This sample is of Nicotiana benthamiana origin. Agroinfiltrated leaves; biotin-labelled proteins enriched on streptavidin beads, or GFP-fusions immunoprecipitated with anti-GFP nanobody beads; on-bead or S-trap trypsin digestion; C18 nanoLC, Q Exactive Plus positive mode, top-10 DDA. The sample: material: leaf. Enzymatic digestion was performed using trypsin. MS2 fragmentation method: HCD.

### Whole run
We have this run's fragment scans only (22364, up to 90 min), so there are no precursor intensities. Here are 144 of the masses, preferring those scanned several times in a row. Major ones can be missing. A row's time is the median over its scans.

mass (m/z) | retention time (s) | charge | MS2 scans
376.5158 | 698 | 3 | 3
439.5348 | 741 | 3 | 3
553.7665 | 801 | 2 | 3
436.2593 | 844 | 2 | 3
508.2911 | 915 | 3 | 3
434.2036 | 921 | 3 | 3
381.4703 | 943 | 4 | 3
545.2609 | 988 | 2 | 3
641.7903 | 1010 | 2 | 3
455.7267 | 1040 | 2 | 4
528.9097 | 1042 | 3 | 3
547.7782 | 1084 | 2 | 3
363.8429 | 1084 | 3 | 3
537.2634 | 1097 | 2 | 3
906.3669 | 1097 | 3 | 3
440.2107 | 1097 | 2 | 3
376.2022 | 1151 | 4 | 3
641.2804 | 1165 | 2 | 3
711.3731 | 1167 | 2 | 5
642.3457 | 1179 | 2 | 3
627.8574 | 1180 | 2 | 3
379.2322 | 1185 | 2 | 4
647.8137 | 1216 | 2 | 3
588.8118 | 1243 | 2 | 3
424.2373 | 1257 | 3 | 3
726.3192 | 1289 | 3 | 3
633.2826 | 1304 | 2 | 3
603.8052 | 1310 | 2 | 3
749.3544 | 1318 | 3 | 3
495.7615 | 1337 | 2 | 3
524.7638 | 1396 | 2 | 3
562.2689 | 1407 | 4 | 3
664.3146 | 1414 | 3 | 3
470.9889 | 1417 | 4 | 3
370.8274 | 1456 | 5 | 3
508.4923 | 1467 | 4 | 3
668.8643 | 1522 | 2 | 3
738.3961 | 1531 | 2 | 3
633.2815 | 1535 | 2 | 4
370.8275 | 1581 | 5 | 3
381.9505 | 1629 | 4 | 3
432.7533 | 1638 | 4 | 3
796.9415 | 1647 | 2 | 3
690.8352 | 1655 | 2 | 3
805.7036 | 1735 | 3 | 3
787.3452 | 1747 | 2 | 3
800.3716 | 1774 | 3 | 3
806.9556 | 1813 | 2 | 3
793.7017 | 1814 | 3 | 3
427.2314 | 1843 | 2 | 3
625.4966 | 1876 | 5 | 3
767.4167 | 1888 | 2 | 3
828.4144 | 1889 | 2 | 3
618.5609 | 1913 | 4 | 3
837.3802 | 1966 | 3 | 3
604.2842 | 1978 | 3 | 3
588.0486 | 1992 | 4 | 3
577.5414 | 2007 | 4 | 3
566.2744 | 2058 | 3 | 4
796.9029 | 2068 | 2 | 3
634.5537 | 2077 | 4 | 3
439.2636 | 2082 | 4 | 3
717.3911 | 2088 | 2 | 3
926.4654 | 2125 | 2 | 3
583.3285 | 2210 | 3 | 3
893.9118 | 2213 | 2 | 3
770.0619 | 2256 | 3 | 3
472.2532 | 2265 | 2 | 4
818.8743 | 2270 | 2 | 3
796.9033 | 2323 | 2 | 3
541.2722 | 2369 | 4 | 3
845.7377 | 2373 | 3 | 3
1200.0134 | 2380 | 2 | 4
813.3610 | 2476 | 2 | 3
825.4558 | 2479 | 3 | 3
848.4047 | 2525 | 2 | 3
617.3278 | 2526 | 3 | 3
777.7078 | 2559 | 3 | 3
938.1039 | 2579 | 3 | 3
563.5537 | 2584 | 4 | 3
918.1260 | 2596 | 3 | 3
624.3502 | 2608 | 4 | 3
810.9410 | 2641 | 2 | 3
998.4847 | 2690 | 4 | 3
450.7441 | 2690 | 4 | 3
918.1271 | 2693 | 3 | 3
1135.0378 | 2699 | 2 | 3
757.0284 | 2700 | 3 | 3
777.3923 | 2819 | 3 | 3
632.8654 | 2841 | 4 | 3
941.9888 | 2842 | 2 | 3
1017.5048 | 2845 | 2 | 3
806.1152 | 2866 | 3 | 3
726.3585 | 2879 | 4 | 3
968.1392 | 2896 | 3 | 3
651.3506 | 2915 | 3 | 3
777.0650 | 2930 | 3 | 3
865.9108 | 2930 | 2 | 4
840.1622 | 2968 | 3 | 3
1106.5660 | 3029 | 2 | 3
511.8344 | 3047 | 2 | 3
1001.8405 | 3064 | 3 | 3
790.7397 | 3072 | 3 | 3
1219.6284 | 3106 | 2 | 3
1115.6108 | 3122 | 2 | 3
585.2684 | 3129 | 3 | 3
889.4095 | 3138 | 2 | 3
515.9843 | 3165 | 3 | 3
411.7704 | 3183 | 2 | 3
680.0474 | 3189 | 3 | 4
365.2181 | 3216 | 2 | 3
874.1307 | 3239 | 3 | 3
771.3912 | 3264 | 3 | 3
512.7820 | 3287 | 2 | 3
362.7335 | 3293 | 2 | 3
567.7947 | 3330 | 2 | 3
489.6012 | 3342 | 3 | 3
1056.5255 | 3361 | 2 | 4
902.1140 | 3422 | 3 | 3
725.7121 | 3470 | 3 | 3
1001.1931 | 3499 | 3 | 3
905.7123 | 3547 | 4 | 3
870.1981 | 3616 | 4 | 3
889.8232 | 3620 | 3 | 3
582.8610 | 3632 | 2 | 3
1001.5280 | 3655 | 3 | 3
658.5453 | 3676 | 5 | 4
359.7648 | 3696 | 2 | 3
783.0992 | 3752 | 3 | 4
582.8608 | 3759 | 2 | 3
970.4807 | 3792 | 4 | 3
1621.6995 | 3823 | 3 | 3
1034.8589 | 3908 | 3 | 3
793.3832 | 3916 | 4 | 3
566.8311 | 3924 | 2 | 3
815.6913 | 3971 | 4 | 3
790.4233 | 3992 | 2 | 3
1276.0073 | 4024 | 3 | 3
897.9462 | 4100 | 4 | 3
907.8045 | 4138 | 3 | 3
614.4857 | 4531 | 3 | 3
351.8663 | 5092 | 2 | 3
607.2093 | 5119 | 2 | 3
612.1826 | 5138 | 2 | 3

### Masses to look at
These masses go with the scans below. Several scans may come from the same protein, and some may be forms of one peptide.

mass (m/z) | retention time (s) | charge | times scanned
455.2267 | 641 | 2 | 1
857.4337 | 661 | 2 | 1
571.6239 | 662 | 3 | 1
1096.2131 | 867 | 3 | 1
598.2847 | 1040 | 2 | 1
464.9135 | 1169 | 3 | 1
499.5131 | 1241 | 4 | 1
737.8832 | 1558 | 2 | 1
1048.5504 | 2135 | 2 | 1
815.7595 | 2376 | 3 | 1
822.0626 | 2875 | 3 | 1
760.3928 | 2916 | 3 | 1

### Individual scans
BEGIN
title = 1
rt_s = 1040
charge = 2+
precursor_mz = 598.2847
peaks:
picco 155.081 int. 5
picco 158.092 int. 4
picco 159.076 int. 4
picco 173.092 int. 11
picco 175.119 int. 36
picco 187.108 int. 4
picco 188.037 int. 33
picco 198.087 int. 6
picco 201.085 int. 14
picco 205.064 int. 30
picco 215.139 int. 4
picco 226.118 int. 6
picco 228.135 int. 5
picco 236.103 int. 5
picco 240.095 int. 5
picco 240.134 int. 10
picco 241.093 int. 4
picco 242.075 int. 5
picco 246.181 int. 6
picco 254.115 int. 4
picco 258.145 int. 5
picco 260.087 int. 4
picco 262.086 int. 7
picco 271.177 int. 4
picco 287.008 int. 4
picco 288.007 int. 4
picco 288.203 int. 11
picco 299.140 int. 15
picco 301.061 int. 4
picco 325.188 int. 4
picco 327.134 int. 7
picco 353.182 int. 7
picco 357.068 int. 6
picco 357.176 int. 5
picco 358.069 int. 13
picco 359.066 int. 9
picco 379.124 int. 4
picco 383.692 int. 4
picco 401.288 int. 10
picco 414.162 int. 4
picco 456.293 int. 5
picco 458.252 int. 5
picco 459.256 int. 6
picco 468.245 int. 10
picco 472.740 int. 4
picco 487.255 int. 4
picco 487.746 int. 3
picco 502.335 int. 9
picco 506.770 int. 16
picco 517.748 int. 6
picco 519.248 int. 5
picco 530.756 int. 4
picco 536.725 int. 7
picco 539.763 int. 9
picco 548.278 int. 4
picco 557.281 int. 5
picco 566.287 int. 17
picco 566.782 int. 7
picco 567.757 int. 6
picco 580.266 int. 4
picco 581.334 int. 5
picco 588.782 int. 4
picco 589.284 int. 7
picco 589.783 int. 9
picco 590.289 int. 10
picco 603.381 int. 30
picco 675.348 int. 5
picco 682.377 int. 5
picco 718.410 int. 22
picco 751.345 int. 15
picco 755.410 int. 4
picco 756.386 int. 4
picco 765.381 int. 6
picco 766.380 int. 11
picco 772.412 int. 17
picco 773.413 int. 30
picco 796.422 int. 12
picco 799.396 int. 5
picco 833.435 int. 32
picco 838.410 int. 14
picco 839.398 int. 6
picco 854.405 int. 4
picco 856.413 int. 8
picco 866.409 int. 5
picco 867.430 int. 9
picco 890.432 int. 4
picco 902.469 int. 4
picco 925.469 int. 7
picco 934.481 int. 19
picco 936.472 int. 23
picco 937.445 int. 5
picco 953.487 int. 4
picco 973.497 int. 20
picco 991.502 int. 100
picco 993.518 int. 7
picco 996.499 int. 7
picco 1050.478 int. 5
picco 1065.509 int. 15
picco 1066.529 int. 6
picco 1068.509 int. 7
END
Fragment assignments:
158.092	y1-17
175.119	y1
198.087	b3-64
205.064	b2
262.086	b3
271.177	y2-17
288.203	y2
401.288	y3
414.162	b5-64
487.255	y9-18^2
487.746	y9-17^2
502.335	y4
566.287	prec-64^2
589.284	prec-18^2
589.783	prec-18^2 isotope
590.289	prec-18^2 2nd isotope
603.381	y5
718.410	y6
833.435	y7
934.481	y8
973.497	y9-18
991.502	y9
Matches:
1. GM[Oxidation]GTDDTTLIR, 99%

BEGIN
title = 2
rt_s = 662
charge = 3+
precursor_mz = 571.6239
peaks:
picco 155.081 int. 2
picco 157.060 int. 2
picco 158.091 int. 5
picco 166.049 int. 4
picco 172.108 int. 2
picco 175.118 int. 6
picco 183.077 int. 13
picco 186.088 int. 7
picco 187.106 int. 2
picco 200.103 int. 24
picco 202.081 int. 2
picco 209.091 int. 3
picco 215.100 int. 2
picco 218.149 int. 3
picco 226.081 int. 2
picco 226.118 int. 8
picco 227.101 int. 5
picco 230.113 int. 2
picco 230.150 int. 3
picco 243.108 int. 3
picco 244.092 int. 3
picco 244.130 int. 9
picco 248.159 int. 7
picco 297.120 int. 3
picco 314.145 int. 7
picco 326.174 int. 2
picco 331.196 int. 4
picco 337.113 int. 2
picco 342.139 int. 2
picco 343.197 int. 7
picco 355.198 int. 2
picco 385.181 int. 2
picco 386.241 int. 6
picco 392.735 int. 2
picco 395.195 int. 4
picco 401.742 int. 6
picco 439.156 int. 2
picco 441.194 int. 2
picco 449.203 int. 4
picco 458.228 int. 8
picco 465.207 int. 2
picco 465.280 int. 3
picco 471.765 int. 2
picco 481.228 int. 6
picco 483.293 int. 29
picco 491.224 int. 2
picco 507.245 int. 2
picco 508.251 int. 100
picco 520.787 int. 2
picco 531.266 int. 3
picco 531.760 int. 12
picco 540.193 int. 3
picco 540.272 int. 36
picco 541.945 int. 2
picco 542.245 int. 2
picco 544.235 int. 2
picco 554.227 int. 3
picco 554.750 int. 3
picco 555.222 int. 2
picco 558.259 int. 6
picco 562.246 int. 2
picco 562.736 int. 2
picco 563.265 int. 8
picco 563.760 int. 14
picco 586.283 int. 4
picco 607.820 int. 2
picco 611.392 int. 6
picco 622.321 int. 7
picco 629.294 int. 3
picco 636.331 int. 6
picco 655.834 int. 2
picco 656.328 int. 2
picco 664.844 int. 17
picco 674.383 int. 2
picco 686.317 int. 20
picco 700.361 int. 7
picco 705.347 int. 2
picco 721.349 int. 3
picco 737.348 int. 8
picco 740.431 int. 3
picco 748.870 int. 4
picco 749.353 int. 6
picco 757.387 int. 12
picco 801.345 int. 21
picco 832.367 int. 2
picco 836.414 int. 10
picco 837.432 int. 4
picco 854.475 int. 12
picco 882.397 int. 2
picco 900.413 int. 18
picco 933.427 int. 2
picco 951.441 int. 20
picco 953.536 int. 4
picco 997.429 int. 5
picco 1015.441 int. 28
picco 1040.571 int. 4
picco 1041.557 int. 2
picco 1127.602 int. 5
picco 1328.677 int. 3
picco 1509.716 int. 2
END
Fragment assignments:
172.108	a2
183.077	b2-17
186.088	internal AGG
200.103	b2
202.081	internal GGS
218.149	y2
243.108	internal NAG
297.120	b3-17
314.145	b3
355.198	internal EKP
385.181	b4
386.241	y4
483.293	y5
520.787	y10^2
607.820	y12^2
611.392	y6
636.331	y13^2
655.834	y14-18^2
656.328	y14-17^2
664.844	y14^2
700.361	y15^2
740.431	y7
748.870	y16-17^2
757.387	y16^2
837.432	y8-17
854.475	y8
953.536	y9
1040.571	y10
1127.602	y11
1328.677	y14
Matches:
1. AQNAGGSSSVNEKPPAAK, 99%
Looks chimeric with: KDVDGAYM[Oxidation]TK/2 at m/z 572.27, with b2 244.130, y2 248.159, b3 343.197, y3 395.195, y4 558.259, b6 586.283, y5 629.294, y6 686.317, y7 801.345, y8 900.413, b9 997.429, y9 1015.441

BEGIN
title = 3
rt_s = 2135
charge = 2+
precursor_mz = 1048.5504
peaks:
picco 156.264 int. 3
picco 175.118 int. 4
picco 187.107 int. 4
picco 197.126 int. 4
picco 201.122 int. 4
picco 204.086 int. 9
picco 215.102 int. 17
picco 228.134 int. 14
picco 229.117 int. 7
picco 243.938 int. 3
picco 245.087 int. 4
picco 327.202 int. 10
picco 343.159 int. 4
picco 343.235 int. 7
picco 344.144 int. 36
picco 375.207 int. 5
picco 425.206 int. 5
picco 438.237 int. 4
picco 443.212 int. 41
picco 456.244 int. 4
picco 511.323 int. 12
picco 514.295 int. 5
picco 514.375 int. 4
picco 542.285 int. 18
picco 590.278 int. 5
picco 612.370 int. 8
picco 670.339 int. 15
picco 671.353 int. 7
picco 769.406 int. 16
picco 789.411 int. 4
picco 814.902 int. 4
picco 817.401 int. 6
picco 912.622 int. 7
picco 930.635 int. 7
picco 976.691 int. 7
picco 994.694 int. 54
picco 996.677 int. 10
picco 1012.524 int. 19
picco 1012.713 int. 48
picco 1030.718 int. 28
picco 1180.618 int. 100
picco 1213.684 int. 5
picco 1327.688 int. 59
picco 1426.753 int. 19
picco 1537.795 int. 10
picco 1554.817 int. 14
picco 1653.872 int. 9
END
Fragment assignments:
187.107	a2
197.126	internal PV
201.122	internal VE-28
215.102	b2
228.134	internal VQ
229.117	internal VE
327.202	internal VVQ
343.159	internal APSS
343.235	y3
344.144	b3
425.206	b4-18
443.212	b4
456.244	internal EVVQ
511.323	y5
542.285	b5
612.370	y6
670.339	b6
769.406	b7
1012.524	y10
1180.618	y12
1327.688	y13
1426.753	y14
1537.795	y15-17
1554.817	y15
1653.872	y16
Matches:
1. DVEVVQVFPAPSSETPAPVK, 75%

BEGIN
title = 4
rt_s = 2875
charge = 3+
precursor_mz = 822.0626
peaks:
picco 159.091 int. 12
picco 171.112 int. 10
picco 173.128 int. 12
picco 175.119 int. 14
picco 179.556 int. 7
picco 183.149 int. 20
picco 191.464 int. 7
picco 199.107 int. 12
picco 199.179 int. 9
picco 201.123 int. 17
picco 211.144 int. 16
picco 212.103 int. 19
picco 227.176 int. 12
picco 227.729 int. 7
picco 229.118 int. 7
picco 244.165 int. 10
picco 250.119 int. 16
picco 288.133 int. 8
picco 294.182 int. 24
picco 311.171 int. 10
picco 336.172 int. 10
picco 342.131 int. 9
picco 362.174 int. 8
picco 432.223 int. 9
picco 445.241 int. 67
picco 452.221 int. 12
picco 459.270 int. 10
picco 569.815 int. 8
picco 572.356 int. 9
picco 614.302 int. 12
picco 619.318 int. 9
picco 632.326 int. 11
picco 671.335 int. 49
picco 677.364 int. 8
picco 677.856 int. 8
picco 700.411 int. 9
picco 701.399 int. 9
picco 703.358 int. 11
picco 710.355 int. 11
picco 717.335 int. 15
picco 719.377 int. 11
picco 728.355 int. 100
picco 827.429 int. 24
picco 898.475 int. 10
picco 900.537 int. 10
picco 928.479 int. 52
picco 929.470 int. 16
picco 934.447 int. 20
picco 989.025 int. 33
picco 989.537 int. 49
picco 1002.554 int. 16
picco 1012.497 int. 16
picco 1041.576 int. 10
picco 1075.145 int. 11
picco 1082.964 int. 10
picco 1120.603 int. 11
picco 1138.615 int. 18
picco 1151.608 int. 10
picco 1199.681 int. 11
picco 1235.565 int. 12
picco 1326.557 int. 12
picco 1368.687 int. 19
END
Fragment assignments:
336.172	y6^2
445.241	y4
569.815	y11^2
671.335	y6
710.355	y7-18
728.355	y7
827.429	y8
928.479	y9
1041.576	y10
1120.603	y11-18
1138.615	y11
1326.557	b13
1368.687	y13
Matches:
1. SSTGFGLMAMIDDPLTVGPEPNSK, 90%

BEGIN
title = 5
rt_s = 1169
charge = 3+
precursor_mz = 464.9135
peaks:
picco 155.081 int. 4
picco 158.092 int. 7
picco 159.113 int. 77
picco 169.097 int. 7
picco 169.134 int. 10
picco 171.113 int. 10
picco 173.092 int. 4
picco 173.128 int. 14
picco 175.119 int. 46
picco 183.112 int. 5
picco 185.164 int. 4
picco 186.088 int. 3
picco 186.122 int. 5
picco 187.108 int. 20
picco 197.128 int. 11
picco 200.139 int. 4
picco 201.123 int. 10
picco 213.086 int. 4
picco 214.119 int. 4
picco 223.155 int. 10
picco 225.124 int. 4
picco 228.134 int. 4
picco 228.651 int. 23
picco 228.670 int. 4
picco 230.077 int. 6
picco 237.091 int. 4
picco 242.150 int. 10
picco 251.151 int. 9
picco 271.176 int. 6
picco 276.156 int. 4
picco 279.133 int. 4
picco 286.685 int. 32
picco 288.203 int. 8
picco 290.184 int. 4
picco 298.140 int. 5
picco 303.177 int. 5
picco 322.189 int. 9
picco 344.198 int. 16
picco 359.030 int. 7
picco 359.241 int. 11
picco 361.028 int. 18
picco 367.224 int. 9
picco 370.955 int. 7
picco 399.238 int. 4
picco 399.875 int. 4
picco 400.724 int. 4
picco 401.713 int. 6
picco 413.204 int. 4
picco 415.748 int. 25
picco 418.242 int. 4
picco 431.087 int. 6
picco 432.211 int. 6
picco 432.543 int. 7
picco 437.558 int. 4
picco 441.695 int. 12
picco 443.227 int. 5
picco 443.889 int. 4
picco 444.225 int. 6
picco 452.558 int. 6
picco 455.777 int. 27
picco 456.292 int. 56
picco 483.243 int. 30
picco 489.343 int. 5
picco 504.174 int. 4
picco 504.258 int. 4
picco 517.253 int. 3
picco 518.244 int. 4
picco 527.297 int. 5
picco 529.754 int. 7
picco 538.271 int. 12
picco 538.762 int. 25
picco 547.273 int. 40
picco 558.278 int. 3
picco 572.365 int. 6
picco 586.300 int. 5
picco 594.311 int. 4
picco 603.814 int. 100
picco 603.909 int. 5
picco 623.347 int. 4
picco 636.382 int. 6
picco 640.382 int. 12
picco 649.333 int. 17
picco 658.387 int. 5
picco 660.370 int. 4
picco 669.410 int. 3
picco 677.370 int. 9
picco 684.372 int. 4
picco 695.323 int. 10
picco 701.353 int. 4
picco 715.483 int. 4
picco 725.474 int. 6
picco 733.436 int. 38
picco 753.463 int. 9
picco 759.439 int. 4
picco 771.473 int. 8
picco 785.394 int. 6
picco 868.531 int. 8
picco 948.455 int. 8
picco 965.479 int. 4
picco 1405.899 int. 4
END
Fragment assignments:
158.092	y1-17
159.113	a2
169.097	b2-18
175.119	y1
187.108	b2
242.150	internal IQ
286.685	y4^2
303.177	y2
344.198	y5^2
401.713	y6^2
483.243	y7^2
538.271	y8-18^2
538.762	y8-17^2
547.273	y8^2
572.365	y4
603.814	y9^2
785.394	y6-17
948.455	y7-17
965.479	y7
Matches:
1. SVIQYDDIRQR, 99%

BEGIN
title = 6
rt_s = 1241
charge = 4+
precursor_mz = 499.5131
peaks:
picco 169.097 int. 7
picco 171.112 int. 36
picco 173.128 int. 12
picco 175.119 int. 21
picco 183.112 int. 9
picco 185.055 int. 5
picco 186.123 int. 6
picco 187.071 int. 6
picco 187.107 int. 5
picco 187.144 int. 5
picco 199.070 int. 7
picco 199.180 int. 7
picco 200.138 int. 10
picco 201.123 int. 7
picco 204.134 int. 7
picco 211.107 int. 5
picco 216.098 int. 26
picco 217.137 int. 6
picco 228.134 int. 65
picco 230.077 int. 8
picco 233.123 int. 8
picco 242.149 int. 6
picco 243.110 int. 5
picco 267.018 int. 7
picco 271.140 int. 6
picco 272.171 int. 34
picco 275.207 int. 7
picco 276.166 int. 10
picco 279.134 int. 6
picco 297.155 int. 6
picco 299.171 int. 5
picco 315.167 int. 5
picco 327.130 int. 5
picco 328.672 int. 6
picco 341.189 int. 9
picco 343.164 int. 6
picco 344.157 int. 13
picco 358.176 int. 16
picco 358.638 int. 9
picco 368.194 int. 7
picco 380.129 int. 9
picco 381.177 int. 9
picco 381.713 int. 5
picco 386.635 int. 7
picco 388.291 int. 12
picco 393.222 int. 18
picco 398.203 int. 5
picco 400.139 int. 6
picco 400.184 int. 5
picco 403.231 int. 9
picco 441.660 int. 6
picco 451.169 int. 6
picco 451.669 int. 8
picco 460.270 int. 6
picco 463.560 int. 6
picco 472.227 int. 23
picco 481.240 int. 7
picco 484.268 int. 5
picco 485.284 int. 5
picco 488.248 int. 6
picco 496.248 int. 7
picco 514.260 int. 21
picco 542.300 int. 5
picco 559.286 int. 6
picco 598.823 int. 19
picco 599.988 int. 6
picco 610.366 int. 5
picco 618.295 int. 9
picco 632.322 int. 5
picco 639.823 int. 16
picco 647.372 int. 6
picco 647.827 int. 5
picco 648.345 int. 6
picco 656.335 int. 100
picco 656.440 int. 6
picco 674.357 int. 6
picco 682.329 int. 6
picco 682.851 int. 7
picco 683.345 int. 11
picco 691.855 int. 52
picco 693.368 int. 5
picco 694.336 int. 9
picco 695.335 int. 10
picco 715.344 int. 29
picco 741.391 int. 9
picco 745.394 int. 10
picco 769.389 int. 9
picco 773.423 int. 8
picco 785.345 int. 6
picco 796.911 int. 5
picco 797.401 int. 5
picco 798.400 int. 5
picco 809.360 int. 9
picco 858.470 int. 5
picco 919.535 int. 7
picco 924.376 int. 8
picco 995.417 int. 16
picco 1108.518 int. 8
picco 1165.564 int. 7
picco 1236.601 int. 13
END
Fragment assignments:
171.112	b2
275.207	y2
297.155	internal VTN-18
299.171	internal QVA
315.167	internal VTN
344.157	internal TNQ
368.194	b4-18
388.291	y3
400.184	internal VADN
460.270	y7^2
496.248	b5-18
514.260	b5
598.823	y9^2
647.827	y10-17^2
656.335	y10^2
682.851	y11-18^2
683.345	y11-17^2
691.855	y11^2
741.391	y12^2
796.911	y13-17^2
919.535	y7
Matches:
1. AVTNQVADNYYRPDLKK, 99%

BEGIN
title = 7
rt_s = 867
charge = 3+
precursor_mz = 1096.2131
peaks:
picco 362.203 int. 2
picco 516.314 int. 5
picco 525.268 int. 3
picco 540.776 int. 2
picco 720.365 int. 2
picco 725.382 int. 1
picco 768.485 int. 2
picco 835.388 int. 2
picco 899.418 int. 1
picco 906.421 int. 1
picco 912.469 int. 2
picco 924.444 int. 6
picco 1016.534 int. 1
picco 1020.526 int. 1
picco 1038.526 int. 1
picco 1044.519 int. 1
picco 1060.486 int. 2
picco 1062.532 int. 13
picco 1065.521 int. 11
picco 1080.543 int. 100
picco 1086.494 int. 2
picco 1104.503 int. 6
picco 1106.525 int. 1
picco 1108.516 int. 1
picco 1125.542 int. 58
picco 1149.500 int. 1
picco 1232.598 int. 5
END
Fragment assignments: no assignments
Matches: not identified

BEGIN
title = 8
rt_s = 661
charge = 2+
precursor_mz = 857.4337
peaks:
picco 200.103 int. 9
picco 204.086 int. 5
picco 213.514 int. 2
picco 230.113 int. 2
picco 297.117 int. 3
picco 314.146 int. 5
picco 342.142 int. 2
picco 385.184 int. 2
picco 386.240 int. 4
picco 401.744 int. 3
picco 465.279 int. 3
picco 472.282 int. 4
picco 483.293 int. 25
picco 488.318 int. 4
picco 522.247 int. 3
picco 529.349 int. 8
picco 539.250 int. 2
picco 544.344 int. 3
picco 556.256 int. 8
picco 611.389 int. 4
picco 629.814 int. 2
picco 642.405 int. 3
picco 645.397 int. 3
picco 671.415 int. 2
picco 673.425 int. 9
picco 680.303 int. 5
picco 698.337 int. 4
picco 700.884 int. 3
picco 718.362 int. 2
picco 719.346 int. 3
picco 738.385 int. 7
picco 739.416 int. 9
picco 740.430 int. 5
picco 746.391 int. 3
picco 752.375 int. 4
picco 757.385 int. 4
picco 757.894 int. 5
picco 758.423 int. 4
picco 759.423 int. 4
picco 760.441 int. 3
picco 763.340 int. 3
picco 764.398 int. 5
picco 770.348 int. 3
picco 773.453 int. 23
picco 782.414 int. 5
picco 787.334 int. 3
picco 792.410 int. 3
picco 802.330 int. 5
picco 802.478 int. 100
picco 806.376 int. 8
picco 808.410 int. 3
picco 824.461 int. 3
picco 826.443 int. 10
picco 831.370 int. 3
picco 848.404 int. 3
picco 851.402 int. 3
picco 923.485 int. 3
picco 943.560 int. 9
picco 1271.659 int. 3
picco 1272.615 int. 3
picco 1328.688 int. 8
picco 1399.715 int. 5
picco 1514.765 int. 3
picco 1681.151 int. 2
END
Fragment assignments:
200.103	b2
297.117	b3-17
314.146	b3
385.184	b4
386.240	y4
483.293	y5
611.389	y6
740.430	y7
757.385	y16^2
757.894	y16^2 isotope
1271.659	y13
1328.688	y14
1399.715	y15
Matches:
1. AQNAGGSSSVNEKPPAAK as its M+1 isotope, 90%

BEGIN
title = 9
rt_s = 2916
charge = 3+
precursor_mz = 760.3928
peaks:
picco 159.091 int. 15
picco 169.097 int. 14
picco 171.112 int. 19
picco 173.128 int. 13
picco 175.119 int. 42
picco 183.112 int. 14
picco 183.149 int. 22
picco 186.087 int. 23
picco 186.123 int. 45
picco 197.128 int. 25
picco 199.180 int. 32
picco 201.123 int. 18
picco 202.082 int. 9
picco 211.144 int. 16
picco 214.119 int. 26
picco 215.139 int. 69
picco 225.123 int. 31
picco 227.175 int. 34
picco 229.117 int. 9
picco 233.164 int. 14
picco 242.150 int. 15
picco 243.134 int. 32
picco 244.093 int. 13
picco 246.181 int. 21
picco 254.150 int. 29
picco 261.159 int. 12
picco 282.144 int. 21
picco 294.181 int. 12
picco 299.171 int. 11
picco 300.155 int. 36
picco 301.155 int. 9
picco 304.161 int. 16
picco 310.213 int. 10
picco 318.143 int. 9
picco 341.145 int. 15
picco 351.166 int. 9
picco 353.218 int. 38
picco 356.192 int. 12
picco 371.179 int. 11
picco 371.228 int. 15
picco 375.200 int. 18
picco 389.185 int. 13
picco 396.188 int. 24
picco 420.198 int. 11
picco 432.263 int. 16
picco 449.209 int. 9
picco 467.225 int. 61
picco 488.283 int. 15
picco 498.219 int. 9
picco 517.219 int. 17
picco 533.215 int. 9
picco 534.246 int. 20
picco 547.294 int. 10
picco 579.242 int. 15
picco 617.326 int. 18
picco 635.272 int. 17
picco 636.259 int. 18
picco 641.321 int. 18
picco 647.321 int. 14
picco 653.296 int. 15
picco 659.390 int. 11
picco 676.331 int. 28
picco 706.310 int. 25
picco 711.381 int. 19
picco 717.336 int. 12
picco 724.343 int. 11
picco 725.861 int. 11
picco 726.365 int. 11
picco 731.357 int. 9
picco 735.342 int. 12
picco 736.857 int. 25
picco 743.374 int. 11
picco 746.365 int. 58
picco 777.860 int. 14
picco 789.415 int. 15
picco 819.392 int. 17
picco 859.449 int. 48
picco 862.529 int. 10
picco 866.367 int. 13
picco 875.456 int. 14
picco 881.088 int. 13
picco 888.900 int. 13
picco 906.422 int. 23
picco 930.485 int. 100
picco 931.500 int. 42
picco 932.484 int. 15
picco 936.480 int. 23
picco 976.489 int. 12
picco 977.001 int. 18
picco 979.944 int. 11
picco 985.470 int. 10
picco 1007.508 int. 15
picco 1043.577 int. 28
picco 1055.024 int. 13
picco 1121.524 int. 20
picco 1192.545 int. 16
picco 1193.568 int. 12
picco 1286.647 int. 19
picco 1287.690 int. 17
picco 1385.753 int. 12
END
Fragment assignments:
175.119	y1
183.112	a2
254.150	a3
282.144	b3
299.171	internal GLQ
300.155	y5-18^2
304.161	y2
356.192	internal VANA
375.200	y3
396.188	b4
449.209	b5-18
467.225	b5
488.283	y4
579.242	b6-17
617.326	y5
635.272	b7-18
636.259	b7-17
653.296	b7
746.365	y6
859.449	y7
930.485	y8
976.489	b10-17
1043.577	y9
1286.647	y11
1385.753	y12
Matches:
1. [Gln->pyro-Glu]-QVANAEGLQVNEIALEELAER, 90%

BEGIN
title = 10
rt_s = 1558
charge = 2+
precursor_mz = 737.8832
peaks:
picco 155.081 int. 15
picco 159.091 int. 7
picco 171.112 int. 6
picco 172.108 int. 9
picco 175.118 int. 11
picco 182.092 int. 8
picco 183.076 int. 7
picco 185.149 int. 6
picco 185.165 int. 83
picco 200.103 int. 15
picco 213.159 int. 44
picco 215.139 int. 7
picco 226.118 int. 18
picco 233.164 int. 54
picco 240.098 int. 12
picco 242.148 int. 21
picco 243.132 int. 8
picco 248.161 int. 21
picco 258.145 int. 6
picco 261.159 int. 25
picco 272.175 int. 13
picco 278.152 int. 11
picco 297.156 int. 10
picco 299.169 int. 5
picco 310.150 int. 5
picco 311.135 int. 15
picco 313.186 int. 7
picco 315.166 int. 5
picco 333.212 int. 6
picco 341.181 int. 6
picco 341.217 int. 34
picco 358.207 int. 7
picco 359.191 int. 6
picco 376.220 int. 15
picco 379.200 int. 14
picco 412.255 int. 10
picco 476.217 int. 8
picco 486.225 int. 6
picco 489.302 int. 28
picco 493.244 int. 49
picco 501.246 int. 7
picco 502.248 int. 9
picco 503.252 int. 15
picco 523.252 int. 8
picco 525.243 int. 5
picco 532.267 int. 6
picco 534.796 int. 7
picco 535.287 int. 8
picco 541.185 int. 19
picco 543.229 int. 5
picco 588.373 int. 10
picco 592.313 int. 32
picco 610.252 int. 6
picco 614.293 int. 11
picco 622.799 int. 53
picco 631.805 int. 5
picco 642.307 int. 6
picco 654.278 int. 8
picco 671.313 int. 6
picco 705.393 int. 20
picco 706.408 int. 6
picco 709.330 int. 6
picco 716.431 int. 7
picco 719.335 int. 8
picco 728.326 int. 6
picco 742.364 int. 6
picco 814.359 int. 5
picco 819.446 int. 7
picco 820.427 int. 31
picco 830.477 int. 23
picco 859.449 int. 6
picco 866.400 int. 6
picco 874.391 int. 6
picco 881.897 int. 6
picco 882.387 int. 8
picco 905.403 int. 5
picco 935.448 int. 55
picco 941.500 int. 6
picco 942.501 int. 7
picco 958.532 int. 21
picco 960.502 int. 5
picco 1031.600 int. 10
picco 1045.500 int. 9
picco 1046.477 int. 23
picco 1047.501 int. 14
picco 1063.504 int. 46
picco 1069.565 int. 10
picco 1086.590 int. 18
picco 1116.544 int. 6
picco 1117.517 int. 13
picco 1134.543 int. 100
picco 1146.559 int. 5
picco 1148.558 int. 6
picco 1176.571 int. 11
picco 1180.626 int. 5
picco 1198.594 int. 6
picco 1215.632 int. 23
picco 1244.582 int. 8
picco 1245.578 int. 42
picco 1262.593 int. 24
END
Fragment assignments:
172.108	internal QA-28
185.165	a2
200.103	internal QA
213.159	b2
242.148	internal LQ
278.152	y2
297.156	internal VNT-18
313.186	internal LQA
315.166	internal VNT
341.217	b3
379.200	y3
412.255	b4
476.217	y4-17
493.244	y4
523.252	y9-18^2
592.313	y5
622.799	y11-18^2
631.805	y11^2
705.393	y6
820.427	y7
935.448	y8
1045.500	y9-18
1046.477	y9-17
1063.504	y9
1116.544	y10-18
1117.517	y10-17
1134.543	y10
1244.582	y11-18
1245.578	y11-17
1262.593	y11
Matches:
1. VLQAQDDLVNTMK, 99%
Looks chimeric with: FLEQQNQVLQTK/2 at m/z 738.40, with y2 248.161, b2 261.159, y3 376.220, y4 489.302, y5 588.373, y6 716.431, y7 830.477, y8 958.532, y9 1086.590, y10 1215.632

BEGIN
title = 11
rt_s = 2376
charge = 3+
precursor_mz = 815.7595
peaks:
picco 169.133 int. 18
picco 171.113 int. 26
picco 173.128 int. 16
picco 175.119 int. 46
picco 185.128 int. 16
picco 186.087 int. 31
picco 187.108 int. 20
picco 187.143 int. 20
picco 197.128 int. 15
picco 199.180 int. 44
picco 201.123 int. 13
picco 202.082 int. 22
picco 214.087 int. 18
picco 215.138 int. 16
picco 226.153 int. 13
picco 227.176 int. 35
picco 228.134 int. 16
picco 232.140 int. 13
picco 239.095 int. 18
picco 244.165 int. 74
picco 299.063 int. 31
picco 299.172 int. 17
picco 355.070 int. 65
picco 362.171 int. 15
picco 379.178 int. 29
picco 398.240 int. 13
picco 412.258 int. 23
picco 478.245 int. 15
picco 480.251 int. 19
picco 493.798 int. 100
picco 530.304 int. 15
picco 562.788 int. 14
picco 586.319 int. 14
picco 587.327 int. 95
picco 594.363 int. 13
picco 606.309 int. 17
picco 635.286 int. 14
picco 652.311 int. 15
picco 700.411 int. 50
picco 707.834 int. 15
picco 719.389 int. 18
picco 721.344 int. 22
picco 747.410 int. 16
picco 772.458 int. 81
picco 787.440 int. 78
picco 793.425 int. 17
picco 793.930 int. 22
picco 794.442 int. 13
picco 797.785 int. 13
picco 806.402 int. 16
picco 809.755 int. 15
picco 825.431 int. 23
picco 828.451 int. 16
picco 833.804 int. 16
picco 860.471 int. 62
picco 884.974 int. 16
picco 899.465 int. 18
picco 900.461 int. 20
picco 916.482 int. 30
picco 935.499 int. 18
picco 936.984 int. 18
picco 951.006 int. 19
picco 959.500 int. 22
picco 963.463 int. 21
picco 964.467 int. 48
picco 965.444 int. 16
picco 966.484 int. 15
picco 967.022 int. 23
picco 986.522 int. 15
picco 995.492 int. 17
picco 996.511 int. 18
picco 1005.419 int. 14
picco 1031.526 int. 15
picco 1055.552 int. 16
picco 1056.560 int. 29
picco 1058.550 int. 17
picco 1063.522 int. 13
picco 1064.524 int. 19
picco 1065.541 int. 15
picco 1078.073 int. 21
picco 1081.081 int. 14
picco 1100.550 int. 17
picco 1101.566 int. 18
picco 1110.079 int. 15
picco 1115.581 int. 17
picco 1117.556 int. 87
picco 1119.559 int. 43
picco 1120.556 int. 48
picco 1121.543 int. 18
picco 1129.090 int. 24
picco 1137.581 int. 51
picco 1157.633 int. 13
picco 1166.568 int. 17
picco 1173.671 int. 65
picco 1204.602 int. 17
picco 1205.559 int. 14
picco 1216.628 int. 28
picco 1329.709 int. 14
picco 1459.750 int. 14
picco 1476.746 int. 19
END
Fragment assignments:
171.113	b2
175.119	y1
202.082	internal GGS
228.134	b3
232.140	y2
299.172	internal ANI
530.304	y5
587.327	y6
606.309	b13-17^2
700.411	y7
787.440	y8
793.930	y15^2
809.755	prec-17^3
884.974	y17-18^2
899.465	y9-17
900.461	y9-17 isotope
916.482	y9
951.006	y18^2
986.522	b11
1115.581	b12
1117.556	y11
1137.581	y23^2
1216.628	y12
1329.709	y13
Matches:
1. GIGGSTANSIKELVSNESLGANIGR as its M+1 isotope, 99%

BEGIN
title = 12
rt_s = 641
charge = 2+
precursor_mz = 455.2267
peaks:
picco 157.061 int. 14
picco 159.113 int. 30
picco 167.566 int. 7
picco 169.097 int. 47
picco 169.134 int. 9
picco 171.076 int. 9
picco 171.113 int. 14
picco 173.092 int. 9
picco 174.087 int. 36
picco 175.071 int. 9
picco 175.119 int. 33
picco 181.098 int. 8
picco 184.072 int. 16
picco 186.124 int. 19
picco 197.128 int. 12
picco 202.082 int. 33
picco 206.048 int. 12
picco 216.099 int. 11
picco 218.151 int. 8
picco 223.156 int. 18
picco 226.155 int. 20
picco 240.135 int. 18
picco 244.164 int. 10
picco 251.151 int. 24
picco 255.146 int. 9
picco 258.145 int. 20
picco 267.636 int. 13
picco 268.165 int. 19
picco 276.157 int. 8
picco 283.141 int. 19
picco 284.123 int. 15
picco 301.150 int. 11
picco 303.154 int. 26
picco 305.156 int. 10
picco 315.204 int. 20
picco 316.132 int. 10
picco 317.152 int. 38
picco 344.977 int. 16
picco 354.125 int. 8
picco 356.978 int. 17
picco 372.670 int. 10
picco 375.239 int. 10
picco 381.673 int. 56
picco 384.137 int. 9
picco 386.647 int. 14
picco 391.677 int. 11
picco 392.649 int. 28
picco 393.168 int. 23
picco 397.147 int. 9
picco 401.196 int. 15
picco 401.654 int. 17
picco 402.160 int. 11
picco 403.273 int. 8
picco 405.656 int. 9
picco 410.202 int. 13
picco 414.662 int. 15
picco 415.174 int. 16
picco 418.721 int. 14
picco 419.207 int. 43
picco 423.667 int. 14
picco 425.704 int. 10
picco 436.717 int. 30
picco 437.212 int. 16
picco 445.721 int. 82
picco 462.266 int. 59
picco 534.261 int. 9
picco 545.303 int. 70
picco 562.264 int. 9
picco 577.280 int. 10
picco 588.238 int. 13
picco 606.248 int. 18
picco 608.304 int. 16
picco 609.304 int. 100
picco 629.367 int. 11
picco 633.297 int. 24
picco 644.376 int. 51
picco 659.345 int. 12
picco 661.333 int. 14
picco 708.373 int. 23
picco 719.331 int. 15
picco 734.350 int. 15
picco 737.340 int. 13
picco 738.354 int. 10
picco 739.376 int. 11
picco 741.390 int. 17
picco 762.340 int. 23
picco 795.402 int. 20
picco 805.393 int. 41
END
Fragment assignments:
174.087	a2
175.119	y1
184.072	b2-18
202.082	b2
283.141	b3-18
284.123	b3-17
301.150	b3
305.156	y5^2
375.239	y3
462.266	y4
545.303	y5-64
609.304	y5
644.376	y6-64
708.373	y6
795.402	y7
Matches:
1. NSVM[Oxidation]STVR, 99%

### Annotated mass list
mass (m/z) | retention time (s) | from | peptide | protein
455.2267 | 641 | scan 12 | NSVM[Oxidation]STVR | Dirigent protein (A0A1U7W6X2)
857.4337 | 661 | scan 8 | AQNAGGSSSVNEKPPAAK as its M+1 isotope | Replication factor C subunit 1 (A0A1U7XHY1)
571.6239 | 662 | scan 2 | AQNAGGSSSVNEKPPAAK | Replication factor C subunit 1 (A0A1U7XHY1)
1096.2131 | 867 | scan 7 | unknown | -
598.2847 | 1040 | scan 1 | GM[Oxidation]GTDDTTLIR | Annexin (A0A1S3ZQZ9)
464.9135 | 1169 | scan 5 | SVIQYDDIRQR | Replication factor C subunit 1 (A0A1U7XHY1)
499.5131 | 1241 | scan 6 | AVTNQVADNYYRPDLKK | 60S ribosomal protein L28-1-like (A0A1U7WYY1)
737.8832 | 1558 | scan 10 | VLQAQDDLVNTMK | a variant or close relative of V-type proton ATPase subunit E-like (A0A1U7WHK4)
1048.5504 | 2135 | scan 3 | DVEVVQVFPAPSSETPAPVK (uncertain) | -
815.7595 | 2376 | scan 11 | GIGGSTANSIKELVSNESLGANIGR as its M+1 isotope | Replication factor C subunit 1 (A0A1U7XHY1)
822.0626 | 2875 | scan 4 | SSTGFGLMAMIDDPLTVGPEPNSK | Dirigent protein (A0A1U7W6X2)
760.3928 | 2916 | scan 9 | [Gln->pyro-Glu]-QVANAEGLQVNEIALEELAER | Replication factor C subunit 1 (A0A1U7XHY1)

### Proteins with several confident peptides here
- Scans 2, 5, 8, 9 and 11: 4 peptides of Replication factor C subunit 1 (LOC104236918, A0A1U7XHY1, Nicotiana sylvestris). These scans cover residues 78-95, 481-505, 581-601 and 621-631 of its 998 residues.
- Scans 4 and 12: 2 peptides of Dirigent protein (LOC104225629, A0A1U7W6X2, Nicotiana sylvestris). These scans cover residues 75-98 and 141-148 of its 191 residues.